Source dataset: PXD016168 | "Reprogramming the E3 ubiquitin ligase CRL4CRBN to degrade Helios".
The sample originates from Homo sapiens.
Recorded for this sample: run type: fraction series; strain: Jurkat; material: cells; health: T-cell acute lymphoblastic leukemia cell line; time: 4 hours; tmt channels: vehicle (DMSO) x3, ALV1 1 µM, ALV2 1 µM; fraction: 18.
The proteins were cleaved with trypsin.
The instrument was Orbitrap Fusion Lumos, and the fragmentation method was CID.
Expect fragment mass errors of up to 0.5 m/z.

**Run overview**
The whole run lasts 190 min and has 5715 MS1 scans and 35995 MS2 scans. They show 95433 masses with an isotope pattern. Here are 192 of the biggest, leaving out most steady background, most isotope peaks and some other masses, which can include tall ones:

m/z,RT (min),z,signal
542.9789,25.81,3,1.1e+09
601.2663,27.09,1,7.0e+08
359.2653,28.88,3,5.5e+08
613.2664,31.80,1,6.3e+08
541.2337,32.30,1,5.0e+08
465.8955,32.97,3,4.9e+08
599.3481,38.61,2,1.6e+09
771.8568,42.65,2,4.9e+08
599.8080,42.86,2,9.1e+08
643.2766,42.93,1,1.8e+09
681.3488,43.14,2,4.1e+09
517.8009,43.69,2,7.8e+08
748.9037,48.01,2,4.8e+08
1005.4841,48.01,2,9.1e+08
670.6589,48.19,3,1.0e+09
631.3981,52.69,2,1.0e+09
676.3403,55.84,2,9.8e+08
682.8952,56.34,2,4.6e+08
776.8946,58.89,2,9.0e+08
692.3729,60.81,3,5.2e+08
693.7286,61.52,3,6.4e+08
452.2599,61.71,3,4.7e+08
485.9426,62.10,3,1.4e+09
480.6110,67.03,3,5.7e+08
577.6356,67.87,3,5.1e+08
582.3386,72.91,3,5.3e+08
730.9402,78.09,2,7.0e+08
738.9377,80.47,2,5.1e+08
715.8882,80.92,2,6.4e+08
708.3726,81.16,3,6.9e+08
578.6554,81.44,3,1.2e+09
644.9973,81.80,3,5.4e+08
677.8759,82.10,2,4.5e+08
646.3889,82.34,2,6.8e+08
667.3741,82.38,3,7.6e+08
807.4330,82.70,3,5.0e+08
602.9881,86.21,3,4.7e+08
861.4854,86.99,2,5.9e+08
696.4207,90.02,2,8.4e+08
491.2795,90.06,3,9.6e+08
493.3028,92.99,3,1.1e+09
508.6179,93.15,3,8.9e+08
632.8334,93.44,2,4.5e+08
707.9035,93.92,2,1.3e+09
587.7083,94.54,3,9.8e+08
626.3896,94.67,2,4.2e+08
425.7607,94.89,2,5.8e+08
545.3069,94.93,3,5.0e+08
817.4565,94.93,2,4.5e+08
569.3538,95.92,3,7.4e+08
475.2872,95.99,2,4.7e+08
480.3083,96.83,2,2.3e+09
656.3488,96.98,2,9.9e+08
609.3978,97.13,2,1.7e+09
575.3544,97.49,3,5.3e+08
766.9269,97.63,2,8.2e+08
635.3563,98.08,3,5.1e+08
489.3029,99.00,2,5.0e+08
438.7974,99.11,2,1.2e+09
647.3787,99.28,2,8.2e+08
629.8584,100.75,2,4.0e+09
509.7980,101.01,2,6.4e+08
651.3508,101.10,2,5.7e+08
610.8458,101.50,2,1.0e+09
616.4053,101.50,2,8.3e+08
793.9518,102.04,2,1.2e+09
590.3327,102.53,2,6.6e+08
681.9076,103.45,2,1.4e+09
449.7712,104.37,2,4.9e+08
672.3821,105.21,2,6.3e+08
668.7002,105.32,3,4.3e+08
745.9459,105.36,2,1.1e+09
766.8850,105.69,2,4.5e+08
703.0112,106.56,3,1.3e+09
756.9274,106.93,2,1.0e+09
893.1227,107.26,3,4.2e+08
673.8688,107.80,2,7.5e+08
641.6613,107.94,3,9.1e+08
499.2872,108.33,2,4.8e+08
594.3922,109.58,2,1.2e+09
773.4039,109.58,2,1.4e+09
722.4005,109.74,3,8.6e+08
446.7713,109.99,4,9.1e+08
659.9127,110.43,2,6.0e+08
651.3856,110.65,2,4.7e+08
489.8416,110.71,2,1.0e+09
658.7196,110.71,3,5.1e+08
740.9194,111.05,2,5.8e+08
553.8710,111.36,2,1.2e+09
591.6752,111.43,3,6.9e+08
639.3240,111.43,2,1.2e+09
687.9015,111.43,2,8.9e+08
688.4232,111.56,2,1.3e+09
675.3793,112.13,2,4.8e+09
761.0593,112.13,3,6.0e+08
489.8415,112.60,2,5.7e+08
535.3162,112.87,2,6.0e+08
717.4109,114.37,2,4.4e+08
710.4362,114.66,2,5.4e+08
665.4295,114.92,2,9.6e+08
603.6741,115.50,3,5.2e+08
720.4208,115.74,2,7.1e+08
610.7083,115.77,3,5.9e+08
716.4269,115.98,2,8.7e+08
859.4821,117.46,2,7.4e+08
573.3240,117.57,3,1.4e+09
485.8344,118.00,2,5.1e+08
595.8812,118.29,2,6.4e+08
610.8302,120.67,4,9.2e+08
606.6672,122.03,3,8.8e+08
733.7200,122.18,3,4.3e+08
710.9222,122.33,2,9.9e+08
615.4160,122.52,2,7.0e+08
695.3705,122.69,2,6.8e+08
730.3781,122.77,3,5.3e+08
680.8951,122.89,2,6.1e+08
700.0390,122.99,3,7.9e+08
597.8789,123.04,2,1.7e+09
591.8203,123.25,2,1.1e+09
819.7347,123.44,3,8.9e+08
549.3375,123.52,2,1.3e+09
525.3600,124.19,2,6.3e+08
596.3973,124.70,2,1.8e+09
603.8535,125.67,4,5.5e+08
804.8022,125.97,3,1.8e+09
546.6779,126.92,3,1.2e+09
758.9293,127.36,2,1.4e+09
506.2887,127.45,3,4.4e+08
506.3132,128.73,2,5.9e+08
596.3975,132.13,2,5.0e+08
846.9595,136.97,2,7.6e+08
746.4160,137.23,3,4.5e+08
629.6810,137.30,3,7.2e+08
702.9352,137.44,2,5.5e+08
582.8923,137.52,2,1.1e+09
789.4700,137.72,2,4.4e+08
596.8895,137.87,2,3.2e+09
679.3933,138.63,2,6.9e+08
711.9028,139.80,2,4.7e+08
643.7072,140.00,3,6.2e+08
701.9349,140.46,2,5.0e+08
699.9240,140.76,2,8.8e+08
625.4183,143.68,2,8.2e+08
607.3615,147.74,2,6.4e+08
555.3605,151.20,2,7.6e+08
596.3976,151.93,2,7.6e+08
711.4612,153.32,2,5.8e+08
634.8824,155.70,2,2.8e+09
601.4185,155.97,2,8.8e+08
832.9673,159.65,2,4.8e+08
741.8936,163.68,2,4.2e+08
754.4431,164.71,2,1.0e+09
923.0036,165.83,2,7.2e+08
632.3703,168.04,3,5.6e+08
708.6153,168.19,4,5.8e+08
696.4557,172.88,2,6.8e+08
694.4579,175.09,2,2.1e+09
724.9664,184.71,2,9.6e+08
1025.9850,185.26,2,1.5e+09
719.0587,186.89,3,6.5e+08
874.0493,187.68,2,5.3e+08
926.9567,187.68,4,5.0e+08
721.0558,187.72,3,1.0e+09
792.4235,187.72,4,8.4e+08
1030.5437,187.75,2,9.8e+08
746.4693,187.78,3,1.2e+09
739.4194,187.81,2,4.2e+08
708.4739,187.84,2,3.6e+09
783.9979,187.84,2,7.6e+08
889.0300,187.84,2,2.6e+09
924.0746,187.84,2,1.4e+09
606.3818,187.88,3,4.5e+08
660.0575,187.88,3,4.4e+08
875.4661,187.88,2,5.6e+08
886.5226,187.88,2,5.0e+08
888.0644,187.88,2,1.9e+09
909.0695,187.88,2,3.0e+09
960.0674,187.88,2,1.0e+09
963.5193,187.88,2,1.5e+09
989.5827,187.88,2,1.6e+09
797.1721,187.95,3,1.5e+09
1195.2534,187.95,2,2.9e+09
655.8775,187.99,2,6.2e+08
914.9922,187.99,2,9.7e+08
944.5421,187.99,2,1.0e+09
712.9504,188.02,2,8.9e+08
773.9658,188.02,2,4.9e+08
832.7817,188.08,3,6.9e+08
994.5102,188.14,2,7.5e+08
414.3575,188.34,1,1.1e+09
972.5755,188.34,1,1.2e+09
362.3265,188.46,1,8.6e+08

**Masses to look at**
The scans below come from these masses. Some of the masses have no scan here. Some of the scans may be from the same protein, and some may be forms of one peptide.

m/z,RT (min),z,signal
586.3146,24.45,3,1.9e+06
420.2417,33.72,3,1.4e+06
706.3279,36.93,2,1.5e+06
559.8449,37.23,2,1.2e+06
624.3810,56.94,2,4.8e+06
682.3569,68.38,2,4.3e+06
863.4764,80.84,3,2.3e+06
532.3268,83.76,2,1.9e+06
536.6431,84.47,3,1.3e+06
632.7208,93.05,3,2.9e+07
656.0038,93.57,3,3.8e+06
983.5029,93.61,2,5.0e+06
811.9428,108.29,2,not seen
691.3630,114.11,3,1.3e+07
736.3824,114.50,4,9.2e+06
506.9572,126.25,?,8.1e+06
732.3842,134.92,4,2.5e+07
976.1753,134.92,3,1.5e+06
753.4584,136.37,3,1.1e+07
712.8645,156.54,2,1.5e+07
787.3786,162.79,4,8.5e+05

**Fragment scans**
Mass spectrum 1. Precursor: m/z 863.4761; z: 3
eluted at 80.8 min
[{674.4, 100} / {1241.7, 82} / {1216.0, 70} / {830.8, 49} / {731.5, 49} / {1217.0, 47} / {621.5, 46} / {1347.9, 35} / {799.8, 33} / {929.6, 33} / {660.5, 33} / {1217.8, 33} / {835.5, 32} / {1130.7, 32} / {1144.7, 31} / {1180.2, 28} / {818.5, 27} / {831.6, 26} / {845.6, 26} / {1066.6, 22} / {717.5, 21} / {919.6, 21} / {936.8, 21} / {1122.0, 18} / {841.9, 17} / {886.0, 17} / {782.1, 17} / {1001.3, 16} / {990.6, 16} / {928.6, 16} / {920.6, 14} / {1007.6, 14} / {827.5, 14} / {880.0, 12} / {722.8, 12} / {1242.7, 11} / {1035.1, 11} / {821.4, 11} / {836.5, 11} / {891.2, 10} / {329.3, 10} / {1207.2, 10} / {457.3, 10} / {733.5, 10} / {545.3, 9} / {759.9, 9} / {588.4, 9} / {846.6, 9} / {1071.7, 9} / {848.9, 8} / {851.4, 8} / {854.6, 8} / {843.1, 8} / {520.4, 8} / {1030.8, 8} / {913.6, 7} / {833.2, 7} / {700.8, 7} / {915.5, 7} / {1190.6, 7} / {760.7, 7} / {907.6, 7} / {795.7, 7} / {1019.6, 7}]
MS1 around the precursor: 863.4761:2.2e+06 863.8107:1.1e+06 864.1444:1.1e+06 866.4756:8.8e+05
Fragment ions:
520.4	y3 +SGK(tmt)
731.5	y5 +PN
818.5	y6 +S
919.6	y7 +T
1144.7	y9 +PQ
1241.7	y10 +P
621.5	y10^2
799.8	y11^2 +K(tmt)
880.0	y12^2 +C(cam)
936.8	y13^2 +L
1001.3	y14^2 +E
1066.6	y15^2 +M
1130.7	y16^2 +Q
329.3	b1 +(tmt)-V
457.3	b2 +Q
588.4	b3 +M
717.5	b4 +E
990.6	b6 +LC(cam)
1347.9	b7 +K(tmt)
674.4	b7^2
835.5	b10^2 +PPQ
886.0	b11^2 +T
929.6	b12^2 +S
1035.1	b14^2 +PN
1030.8	y8-17
920.6	y7+i
1242.7	y10+i
Ranking:
- (tmt)-VQMELC(cam)K(tmt)PPQTSPNSGK(tmt)	confident, 99%
Protein: Ras association domain-containing protein 3 (RASSF3, Q86WH2)

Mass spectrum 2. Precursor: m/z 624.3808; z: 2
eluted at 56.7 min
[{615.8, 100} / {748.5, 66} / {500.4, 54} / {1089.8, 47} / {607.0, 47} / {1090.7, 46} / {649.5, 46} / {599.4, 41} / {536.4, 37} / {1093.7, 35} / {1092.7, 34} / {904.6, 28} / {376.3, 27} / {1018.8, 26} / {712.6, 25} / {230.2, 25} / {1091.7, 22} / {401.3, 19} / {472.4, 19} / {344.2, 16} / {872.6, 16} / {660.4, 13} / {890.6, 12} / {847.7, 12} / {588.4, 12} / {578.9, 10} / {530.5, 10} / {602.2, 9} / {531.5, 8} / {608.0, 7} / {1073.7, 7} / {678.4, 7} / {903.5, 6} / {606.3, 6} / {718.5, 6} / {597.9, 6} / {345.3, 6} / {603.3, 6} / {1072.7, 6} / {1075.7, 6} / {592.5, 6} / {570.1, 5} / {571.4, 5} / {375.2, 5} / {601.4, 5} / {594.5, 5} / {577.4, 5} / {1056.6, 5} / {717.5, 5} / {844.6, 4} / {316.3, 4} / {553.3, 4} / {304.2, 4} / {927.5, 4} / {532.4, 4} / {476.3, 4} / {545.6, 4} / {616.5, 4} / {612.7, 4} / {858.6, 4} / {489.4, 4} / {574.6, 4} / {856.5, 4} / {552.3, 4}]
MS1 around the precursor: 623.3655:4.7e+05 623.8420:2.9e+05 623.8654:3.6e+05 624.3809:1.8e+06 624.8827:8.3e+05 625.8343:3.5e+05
Fragment ions:
376.3	y1 +K(tmt)
536.4	y2 +C(cam)
649.5	y3 +L
748.5	y4 +V
847.7	y5 +V
904.6	y6 +G
344.2	b1 +(tmt)-N
401.3	b2 +G
500.4	b3 +V
599.4	b4 +V
712.6	b5 +L
872.6	b6 +C(cam)
316.3	a1
472.4	a3
571.4	a4
844.6	a6
615.8	precursor-18^2
Ranking:
- (tmt)-NGVVLC(cam)K(tmt)	confident, 99%
Protein: Rho guanine nucleotide exchange factor 6 (ARHGEF6, Q15052)

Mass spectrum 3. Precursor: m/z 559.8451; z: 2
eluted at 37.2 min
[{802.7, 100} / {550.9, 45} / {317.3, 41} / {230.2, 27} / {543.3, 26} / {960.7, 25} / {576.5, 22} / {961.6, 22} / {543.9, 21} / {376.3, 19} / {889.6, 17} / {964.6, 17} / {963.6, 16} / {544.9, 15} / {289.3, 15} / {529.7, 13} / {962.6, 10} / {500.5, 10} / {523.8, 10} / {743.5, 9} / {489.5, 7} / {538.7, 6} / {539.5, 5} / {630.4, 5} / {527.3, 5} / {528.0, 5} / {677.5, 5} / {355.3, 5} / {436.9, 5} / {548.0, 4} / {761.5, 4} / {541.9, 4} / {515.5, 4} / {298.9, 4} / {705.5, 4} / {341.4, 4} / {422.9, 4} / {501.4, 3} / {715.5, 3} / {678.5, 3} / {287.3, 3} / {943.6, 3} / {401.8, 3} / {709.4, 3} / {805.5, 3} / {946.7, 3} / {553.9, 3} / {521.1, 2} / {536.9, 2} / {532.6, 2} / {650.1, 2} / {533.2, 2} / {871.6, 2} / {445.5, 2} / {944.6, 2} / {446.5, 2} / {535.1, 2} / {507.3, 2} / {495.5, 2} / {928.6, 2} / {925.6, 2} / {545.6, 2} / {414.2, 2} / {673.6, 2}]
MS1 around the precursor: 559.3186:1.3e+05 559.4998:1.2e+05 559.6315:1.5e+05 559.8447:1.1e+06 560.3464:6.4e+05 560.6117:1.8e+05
Fragment ions: none
Ranking: not identified

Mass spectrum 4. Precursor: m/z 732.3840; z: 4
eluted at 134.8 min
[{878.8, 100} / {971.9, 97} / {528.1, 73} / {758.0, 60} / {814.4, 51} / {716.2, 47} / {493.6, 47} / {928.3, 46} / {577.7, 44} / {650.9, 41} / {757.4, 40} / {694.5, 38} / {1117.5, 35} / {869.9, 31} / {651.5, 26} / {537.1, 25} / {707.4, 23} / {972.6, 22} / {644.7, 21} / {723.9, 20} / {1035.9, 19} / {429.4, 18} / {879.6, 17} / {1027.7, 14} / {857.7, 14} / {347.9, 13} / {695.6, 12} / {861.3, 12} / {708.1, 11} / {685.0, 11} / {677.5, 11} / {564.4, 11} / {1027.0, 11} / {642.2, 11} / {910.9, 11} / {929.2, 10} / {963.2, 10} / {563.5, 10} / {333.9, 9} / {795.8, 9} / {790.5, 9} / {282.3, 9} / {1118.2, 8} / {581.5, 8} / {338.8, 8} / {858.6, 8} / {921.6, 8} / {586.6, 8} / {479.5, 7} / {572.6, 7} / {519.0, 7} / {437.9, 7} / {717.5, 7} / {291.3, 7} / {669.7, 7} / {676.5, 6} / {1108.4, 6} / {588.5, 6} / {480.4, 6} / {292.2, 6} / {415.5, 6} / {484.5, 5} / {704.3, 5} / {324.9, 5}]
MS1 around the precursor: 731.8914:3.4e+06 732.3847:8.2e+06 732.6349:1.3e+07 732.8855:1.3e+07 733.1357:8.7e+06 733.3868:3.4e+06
Fragment ions:
564.4	y4
677.5	y5 +L
790.5	y6 +L
921.6	y7 +M
757.4	y12^2
814.4	y13^2 +L
878.8	y14^2 +E
928.3	y15^2 +V
971.9	y16^2 +S
1035.9	y17^2 +Q
1117.5	y18^2 +Y
581.5	b3 +(tmt)-LHT
291.3	b3^2
694.5	b4 +I
347.9	b4^2
857.7	b5 +Y
429.4	b5^2
493.6	b6^2 +Q
650.9	b9^2 +SVE
563.5	b3-18
676.5	b4-18
537.1	b7^2 or y13-18^3
695.6	b4+i
858.6	b5+i
Ranking:
- (tmt)-LHTIYQSVELPETHQMLLQTC(cam)R	confident, 99%
Protein: Short-chain specific acyl-CoA dehydrogenase, mitochondrial (ACADS, P16219)

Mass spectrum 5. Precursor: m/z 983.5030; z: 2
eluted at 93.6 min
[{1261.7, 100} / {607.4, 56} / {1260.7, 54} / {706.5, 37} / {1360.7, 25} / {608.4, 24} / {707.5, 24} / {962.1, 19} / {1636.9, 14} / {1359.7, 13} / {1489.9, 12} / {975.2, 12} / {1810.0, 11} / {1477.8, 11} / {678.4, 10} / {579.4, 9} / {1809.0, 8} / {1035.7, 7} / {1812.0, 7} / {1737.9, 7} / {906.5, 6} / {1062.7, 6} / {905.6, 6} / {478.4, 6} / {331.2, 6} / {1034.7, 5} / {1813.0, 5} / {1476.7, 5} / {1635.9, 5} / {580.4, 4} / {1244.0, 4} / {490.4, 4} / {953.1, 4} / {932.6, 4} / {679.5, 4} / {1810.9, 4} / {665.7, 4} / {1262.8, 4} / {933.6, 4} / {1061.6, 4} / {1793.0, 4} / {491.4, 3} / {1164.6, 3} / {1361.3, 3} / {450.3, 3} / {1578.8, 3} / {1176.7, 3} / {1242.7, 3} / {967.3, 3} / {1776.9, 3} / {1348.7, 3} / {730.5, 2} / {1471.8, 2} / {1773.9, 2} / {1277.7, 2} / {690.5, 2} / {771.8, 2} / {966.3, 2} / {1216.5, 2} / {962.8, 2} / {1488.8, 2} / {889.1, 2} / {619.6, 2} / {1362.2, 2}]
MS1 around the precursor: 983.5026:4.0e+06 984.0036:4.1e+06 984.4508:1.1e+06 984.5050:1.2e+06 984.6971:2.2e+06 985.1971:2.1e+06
Fragment ions:
490.4	y4
690.5	y6 +AE
905.6	y8 +NT
1034.7	y9 +E
1260.7	y11 +PE
1359.7	y12 +V
1488.8	y13 +E
1635.9	y14 +F
331.2	b1 +(tmt)-T
478.4	b2 +F
607.4	b3 +E
706.5	b4 +V
932.6	b6 +PE
1061.6	b7 +E
1476.7	b11
1242.7	y11-18
1471.8	y13-17
1773.9	b14-18
450.3	a2
579.4	a3
678.4	a4
608.4	b3+i
Ranking:
- (tmt)-TFEVPEENTAETITR	confident, 99%
Protein: E3 SUMO-protein ligase ZBED1 (ZBED1, O96006)

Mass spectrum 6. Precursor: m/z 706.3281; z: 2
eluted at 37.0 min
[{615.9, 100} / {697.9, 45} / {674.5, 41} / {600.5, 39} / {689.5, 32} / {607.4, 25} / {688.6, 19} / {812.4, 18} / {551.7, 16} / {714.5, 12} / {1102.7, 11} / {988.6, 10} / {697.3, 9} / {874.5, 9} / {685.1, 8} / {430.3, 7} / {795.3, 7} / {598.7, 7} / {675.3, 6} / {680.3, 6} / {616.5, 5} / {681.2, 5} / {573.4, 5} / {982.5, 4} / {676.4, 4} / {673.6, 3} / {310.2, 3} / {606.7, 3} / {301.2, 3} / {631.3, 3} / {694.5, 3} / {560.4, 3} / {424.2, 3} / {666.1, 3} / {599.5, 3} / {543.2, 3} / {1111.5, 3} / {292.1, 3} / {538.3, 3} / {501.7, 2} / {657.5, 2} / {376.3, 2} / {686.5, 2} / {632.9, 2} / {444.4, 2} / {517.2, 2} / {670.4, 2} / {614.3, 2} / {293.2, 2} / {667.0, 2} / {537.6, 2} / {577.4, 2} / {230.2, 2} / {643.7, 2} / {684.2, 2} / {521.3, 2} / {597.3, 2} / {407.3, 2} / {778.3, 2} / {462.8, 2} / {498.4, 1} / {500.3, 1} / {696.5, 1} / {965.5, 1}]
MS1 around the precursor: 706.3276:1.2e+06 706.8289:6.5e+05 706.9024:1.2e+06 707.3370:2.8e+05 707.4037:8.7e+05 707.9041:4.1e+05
Fragment ions:
310.2	y2 +QY
424.2	y3 +N
538.3	y4 +N
812.4	y6 +NC(cam)
982.5	y8 +GI
1111.5	y9 +E
301.2	b1 +(tmt)-A
430.3	b2 +E
600.5	b4 +GI
714.5	b5 +N
874.5	b6 +C(cam)
988.6	b7 +N
1102.7	b8 +N
680.3	y5-18
795.3	y6-17
686.5	a5
697.3	precursor-18^2
Ranking:
- (tmt)-AEGINC(cam)NNQY	confident, 99%
Protein: Centromere protein I (CENPI, Q92674)

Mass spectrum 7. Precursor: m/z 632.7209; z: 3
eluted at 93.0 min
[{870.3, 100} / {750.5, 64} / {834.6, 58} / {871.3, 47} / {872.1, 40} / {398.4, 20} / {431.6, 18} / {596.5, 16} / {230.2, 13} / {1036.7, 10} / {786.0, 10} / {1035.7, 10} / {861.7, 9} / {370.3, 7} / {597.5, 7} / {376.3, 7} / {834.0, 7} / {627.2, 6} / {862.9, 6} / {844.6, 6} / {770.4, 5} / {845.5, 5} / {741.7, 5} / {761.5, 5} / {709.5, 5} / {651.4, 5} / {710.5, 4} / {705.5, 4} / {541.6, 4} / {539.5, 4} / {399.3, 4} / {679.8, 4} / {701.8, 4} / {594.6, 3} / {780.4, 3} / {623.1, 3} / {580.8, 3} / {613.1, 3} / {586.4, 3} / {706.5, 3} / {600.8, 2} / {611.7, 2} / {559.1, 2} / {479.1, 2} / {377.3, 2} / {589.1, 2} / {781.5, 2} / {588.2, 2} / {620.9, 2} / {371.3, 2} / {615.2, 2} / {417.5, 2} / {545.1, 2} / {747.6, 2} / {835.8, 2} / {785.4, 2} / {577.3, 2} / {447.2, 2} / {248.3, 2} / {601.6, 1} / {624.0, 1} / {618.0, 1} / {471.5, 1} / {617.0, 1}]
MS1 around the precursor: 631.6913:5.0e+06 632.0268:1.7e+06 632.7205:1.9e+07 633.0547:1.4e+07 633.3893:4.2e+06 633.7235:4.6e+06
Fragment ions:
376.3	y1 +K(tmt)
539.5	y2 +Y
709.5	y4 +LG
1035.7	y8
398.4	b2 +(tmt)-PA
705.5	b5 +PPL
861.7	b6 +R
431.6	b6^2
559.1	b9^2 +PSA
594.6	b10^2 +A
834.6	y6-17
844.6	b6-17
370.3	a2
596.5	y3 or y9^2
377.3	y1+i
399.3	b2+i
835.8	y6-17+i
Ranking:
- (tmt)-PAPPLRPSAALGYK(tmt)	confident, 99%
Protein: Rho guanine nucleotide exchange factor 6 (ARHGEF6, Q15052)

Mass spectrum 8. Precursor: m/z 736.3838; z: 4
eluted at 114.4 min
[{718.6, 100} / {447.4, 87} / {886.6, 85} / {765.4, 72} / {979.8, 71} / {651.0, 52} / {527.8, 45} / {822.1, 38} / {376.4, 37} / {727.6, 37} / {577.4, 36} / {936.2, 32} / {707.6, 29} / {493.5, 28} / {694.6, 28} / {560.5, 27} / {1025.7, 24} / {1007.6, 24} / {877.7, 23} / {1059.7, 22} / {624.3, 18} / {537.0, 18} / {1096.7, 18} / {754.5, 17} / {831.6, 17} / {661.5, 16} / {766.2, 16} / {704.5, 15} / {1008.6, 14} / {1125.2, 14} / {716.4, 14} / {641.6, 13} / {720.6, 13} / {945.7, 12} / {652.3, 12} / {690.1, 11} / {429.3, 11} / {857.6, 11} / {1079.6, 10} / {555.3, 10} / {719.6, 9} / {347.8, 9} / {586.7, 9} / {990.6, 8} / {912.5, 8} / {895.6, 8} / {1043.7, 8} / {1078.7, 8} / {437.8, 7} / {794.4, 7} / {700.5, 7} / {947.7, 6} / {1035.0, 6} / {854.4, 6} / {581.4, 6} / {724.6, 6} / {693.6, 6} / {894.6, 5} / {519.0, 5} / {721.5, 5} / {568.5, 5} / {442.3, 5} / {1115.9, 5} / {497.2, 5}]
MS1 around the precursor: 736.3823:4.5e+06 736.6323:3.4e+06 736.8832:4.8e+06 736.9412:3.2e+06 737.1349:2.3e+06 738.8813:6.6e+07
Against scan 4, this peptide measures about 16.00 Da heavier. Shared peaks include that scan's b3, b4, b4^2, b5, b5^2, b6^2 and b9^2. Moved by the same mass, divided by the ion's charge: that scan's y12^2 to 765.4, y13^2 to 822.1, y14^2 to 886.6, y15^2 to 936.2, y16^2 to 979.8.
Fragment ions:
652.3	y10^2
765.4	y12^2 +PE
822.1	y13^2 +L
886.6	y14^2 +E
936.2	y15^2 +V
979.8	y16^2 +S
1043.7	y17^2 +Q
581.4	b3 +(tmt)-LHT
694.6	b4 +I
347.8	b4^2
857.6	b5 +Y
429.3	b5^2
493.5	b6^2 +Q
537.0	b7^2 +S
651.0	b9^2 +VE
707.6	b10^2 +L
718.6	b16^3
Ranking:
- (tmt)-LHTIYQSVELPETHQM(ox)LLQTC(cam)R	confident, 99%
Protein: Short-chain specific acyl-CoA dehydrogenase, mitochondrial (ACADS, P16219)

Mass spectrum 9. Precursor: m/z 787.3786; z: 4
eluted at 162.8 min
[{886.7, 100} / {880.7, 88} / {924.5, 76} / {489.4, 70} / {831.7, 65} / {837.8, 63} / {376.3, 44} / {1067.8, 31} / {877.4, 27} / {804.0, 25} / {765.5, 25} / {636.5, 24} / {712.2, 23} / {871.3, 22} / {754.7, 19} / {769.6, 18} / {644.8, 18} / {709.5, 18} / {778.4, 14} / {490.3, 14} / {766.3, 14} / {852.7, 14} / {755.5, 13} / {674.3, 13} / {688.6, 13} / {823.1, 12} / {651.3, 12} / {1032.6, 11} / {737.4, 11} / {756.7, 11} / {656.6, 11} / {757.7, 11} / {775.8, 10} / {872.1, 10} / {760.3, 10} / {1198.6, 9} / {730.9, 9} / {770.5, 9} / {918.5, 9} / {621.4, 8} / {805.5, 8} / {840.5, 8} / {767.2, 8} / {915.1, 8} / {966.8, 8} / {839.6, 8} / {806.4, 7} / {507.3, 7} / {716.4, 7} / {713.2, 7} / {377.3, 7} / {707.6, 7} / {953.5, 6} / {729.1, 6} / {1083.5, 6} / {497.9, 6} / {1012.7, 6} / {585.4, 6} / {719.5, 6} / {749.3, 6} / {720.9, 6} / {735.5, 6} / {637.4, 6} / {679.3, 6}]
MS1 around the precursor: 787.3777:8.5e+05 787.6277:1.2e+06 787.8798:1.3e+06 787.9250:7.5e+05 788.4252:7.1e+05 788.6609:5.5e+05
Fragment ions:
376.3	y1 +K(tmt)
489.4	y2 +I
636.5	y3 +F
737.4	y4 +T
852.7	y5 +D
1012.7	y6 +C(cam)
1083.5	y7 +A
709.5	b9^2
644.8	b14^3
688.6	b15^3 +M
1067.8	b16^2 +A
712.2	b16^3
765.5	b17^3 +C(cam)
804.0	b18^3 +D
837.8	b19^3 +T
719.5	y4-18
924.5	b21^3 or y14-18^2
377.3	y1+i
637.4	y3+i
Ranking:
- (tmt)-LFEFM(ox)HETHDGVQDMAC(cam)DTFIK(tmt) at M+1	probable, 95%
Protein: Exportin-1 (XPO1, O14980)

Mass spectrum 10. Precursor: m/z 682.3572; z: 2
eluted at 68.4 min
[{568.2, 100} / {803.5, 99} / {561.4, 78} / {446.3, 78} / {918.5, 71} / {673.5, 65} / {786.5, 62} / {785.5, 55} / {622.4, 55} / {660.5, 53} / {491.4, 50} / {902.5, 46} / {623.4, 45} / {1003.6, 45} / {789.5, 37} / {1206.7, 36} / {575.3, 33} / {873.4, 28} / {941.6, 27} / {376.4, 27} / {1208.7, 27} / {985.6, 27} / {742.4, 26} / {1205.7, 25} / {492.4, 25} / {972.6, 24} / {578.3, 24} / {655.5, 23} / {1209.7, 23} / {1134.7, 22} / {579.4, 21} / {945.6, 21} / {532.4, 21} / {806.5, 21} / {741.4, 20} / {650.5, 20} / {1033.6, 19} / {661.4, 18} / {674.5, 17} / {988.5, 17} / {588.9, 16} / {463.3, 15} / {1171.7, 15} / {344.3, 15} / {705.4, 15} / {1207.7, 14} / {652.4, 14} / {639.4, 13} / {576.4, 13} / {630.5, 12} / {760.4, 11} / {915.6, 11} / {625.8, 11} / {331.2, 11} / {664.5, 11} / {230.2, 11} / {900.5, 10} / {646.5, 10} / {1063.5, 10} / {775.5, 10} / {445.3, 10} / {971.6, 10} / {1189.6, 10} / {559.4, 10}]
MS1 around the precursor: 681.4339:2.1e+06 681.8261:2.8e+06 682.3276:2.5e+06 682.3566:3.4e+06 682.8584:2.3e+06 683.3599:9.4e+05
Fragment ions:
561.4	y4
789.5	y6 +VE
918.5	y7 +E
1033.6	y8 +D
331.2	b1 +(tmt)-T
446.3	b2 +D
575.3	b3 +E
803.5	b5 +VE
902.5	b6 +V
1003.6	b7 +T
1189.6	b8 +W
344.3	y2-17
445.3	y3-17
900.5	y7-18
785.5	b5-18
985.6	b7-18
1171.7	b8-18
646.5	a4
775.5	a5
673.5	precursor-18^2
576.4	b3+i
Ranking:
- (tmt)-TDEVEVTWR	confident, 99%
Protein: tRNA N6-adenosine threonylcarbamoyltransferase (OSGEP, Q9NPF4)

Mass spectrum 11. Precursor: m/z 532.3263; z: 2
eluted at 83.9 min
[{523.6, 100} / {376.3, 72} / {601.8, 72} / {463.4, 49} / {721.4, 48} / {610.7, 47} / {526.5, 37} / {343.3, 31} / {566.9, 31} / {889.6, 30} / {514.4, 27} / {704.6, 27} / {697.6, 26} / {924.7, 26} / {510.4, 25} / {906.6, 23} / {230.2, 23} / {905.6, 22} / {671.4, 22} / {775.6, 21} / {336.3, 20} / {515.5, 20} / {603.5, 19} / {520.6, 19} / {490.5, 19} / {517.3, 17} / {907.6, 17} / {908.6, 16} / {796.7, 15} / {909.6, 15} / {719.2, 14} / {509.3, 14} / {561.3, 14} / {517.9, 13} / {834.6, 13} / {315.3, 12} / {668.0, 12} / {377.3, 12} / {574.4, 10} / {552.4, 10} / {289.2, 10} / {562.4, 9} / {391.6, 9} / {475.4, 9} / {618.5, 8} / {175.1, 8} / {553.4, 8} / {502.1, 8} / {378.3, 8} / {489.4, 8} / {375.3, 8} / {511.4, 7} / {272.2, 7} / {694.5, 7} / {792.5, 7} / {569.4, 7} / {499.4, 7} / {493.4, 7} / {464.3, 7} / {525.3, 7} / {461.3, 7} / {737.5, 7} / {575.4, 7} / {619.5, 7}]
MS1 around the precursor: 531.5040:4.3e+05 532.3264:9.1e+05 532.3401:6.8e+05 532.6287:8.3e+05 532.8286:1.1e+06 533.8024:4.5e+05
Fragment ions:
175.1	y1 +R
289.2	y2 +N
461.3	y4 +TA
574.4	y5 +L
721.4	y6 +F
343.3	b1 +(tmt)-L
490.5	b2 +F
603.5	b3 +L
704.6	b4 +T
775.6	b5 +A
889.6	b6 +N
272.2	y2-17
315.3	a1
523.6	precursor-18^2
Ranking:
- (tmt)-LFLTANR	confident, 98%
Protein: F-box/LRR-repeat protein 4 (FBXL4, Q9UKA2)

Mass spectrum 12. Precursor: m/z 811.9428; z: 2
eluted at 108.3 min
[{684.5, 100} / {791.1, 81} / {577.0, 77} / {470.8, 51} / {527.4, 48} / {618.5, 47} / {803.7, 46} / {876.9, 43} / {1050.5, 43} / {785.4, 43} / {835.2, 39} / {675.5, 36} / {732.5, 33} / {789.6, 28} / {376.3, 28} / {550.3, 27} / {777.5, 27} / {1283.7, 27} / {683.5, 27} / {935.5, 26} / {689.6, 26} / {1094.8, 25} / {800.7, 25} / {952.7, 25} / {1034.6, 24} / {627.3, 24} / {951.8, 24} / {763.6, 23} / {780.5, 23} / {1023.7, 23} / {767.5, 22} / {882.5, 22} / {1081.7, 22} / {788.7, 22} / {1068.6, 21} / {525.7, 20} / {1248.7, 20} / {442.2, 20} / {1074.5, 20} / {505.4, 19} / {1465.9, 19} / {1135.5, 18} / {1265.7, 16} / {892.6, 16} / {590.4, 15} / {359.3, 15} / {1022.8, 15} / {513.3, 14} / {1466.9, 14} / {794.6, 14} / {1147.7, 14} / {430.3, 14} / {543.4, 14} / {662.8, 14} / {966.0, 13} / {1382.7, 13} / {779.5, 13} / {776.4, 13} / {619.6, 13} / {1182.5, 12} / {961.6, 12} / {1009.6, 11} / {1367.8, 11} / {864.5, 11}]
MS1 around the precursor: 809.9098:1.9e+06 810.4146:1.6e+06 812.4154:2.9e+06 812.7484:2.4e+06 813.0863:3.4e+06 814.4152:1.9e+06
Fragment ions: none
Ranking: no peptide assigned

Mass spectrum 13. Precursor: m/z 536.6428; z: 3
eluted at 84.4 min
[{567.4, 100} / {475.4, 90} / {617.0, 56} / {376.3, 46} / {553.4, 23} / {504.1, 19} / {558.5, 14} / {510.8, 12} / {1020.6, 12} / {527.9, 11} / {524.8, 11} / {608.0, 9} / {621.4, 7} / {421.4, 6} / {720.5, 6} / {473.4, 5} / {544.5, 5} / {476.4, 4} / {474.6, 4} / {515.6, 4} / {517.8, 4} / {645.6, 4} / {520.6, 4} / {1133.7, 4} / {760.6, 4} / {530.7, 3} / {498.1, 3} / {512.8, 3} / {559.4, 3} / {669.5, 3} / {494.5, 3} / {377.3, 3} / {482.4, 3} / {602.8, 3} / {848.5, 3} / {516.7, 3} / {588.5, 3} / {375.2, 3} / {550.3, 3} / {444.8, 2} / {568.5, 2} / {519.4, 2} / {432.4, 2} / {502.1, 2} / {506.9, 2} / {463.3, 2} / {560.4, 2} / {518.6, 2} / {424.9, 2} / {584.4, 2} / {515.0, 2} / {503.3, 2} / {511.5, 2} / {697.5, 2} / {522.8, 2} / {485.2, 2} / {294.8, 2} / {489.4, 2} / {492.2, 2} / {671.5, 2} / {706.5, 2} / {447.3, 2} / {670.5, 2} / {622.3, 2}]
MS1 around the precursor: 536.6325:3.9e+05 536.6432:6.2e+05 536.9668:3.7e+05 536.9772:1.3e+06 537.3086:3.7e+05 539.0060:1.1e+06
Fragment ions:
376.3	y1 +K(tmt)
475.4	y2 +V
588.5	y3 +I
645.6	y4 +G
760.6	y5 +D
444.8	y6^2 +Q
621.4	b5
720.5	b6 +V
848.5	b7 +Q
424.9	b7^2
482.4	b8^2 +D
1020.6	b9 +G
510.8	b9^2
1133.7	b10 +I
567.4	b10^2
617.0	b11^2 +V
558.5	b10-18^2
608.0	b11-18^2
377.3	y1+i
476.4	y2+i
622.3	b5+i
Ranking:
- RFSMVVQDGIVK(tmt)	confident, 99%
Protein: Peroxiredoxin-5, mitochondrial (PRDX5, P30044)

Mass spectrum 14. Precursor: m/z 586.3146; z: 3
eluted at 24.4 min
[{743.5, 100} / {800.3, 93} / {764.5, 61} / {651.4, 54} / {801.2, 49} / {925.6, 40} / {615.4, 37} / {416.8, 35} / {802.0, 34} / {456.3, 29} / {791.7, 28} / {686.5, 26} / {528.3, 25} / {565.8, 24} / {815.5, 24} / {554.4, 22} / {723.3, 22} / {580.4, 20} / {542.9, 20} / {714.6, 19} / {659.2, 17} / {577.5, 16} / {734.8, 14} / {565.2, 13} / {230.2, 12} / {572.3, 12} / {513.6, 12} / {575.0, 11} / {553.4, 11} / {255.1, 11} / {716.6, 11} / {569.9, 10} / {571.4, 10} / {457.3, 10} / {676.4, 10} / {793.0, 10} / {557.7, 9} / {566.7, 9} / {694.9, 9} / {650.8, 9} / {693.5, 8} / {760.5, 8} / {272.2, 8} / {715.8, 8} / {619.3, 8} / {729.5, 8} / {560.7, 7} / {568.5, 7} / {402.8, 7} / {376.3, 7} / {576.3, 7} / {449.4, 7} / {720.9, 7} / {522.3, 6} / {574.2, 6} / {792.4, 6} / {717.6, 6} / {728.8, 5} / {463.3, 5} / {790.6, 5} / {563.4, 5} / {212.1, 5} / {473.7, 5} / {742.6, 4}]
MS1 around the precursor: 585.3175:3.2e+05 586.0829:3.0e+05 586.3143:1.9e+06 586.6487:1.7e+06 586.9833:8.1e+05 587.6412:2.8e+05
Fragment ions:
272.2	y2 +PR
457.3	y4 +AN
528.3	y5 +A
615.4	y6 +S
925.6	y9 +PNV
463.3	y9^2
569.9	y11^2 +GR
456.3	b2 +(tmt)-PE
619.3	b3 +Y
676.4	b4 +G
416.8	b5^2 +R
522.3	b7^2 +PN
686.5	b11^2
743.5	b12^2 +N
815.5	b5-17
580.4	precursor-18^3
Ranking:
- (tmt)-PEYGRPNVSAANPR	confident, 99%
Protein: Valine--tRNA ligase (VARS1, P26640)

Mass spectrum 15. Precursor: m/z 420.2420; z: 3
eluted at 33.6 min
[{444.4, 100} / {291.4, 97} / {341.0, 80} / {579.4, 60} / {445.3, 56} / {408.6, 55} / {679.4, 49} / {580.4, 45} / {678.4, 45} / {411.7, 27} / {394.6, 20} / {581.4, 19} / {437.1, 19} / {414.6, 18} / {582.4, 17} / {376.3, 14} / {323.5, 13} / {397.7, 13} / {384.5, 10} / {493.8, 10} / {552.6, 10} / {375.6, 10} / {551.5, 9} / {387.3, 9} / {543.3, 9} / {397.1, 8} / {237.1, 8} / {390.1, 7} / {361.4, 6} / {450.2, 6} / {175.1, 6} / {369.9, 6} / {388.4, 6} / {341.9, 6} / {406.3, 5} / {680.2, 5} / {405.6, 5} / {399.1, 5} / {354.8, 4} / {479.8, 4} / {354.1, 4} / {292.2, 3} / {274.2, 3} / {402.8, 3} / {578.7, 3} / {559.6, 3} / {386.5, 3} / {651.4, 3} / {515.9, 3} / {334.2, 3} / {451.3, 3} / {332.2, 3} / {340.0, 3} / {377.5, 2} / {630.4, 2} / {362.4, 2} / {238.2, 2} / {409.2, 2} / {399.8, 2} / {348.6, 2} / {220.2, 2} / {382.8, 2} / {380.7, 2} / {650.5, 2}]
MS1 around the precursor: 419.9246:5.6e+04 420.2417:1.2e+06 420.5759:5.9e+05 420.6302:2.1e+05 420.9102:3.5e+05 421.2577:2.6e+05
Fragment ions:
175.1	y1 +R
274.2	y2 +V
387.3	y3 +I
444.4	y4 +G
291.4	y5^2 +H
341.0	y6^2 +V
450.2	b2 +(tmt)-GY
579.4	b3 +E
678.4	b4 +V
408.6	b5^2 +H
437.1	b6^2 +G
543.3	b8^2 +IV
414.6	precursor-18^3
451.3	b2+i
Ranking:
- (tmt)-GYEVHGIVR	confident, 99%
Protein: GDP-mannose 4,6 dehydratase (GMDS, O60547)

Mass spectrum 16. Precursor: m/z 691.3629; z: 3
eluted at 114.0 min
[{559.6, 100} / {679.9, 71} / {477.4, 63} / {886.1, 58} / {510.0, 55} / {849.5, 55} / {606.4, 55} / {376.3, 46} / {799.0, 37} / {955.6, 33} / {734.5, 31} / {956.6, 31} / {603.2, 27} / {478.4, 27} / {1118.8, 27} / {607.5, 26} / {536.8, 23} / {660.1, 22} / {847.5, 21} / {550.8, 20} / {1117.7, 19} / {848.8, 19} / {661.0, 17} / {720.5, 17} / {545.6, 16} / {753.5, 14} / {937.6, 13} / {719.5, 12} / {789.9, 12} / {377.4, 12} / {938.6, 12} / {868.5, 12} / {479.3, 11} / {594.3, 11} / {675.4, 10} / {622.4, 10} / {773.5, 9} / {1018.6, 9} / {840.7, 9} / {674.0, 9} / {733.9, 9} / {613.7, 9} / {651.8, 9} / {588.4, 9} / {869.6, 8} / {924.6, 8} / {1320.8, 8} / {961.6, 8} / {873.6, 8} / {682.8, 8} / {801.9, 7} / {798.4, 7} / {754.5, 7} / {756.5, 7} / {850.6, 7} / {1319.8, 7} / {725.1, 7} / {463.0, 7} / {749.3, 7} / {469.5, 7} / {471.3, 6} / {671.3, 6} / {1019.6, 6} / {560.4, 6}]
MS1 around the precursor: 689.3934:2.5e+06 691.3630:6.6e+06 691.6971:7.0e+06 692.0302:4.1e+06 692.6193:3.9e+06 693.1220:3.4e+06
Fragment ions:
376.3	y1 +K(tmt)
477.4	y2 +T
606.4	y3 +E
753.5	y4 +F
868.5	y5 +D
955.6	y6 +S
613.7	y9^2 +NGV
719.5	b5
847.5	b6 +Q
961.6	b7 +N
1018.6	b8 +G
510.0	b8^2
1117.7	b9 +V
559.6	b9^2
603.2	b10^2 +S
1319.8	b11 +D
798.4	b13^2 +FE
937.6	y6-18
588.4	b4-18 or y3-18
733.9	y11^2 or b12^2
377.4	y1+i
478.4	y2+i
607.5	y3+i
754.5	y4+i
869.6	y5+i
1019.6	b8+i
Ranking:
- (tmt)-TGSMLQNGVSDFETK(tmt)	confident, 99%
Protein: Spermatogenesis-associated serine-rich protein 2 (SPATS2, Q86XZ4)

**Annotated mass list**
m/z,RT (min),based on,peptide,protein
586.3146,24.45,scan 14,(tmt)-PEYGRPNVSAANPR,VARS1
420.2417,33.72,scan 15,(tmt)-GYEVHGIVR,GMDS
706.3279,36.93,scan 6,(tmt)-AEGINC(cam)NNQY,CENPI
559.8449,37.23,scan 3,unassigned,-
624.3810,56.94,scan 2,(tmt)-NGVVLC(cam)K(tmt),ARHGEF6
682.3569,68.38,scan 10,(tmt)-TDEVEVTWR,OSGEP
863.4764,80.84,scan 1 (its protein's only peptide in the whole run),(tmt)-VQMELC(cam)K(tmt)PPQTSPNSGK(tmt),RASSF3 (rests on one peptide)
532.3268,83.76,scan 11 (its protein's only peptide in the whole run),(tmt)-LFLTANR,FBXL4 (rests on one peptide)
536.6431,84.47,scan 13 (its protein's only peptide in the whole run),RFSMVVQDGIVK(tmt),PRDX5 (rests on one peptide)
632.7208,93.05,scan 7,(tmt)-PAPPLRPSAALGYK(tmt),ARHGEF6
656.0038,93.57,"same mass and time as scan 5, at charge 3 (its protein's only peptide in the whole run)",(tmt)-TFEVPEENTAETITR,ZBED1 (rests on one peptide)
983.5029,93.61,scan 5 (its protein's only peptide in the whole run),(tmt)-TFEVPEENTAETITR,ZBED1 (rests on one peptide)
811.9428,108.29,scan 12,unassigned,-
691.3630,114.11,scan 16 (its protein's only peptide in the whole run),(tmt)-TGSMLQNGVSDFETK(tmt),SPATS2 (rests on one peptide)
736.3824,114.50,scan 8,(tmt)-LHTIYQSVELPETHQM(ox)LLQTC(cam)R,ACADS
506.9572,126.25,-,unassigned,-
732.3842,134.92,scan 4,(tmt)-LHTIYQSVELPETHQMLLQTC(cam)R,ACADS
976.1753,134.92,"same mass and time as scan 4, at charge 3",(tmt)-LHTIYQSVELPETHQMLLQTC(cam)R,ACADS
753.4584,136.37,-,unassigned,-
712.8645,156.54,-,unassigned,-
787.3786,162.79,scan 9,(tmt)-LFEFM(ox)HETHDGVQDMAC(cam)DTFIK(tmt) at M+1,XPO1

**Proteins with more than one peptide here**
- Scans 2 and 7: 2 peptides of Rho guanine nucleotide exchange factor 6 (ARHGEF6, Q15052). These scans cover residues 37-43 and 596-609 of its 776 residues.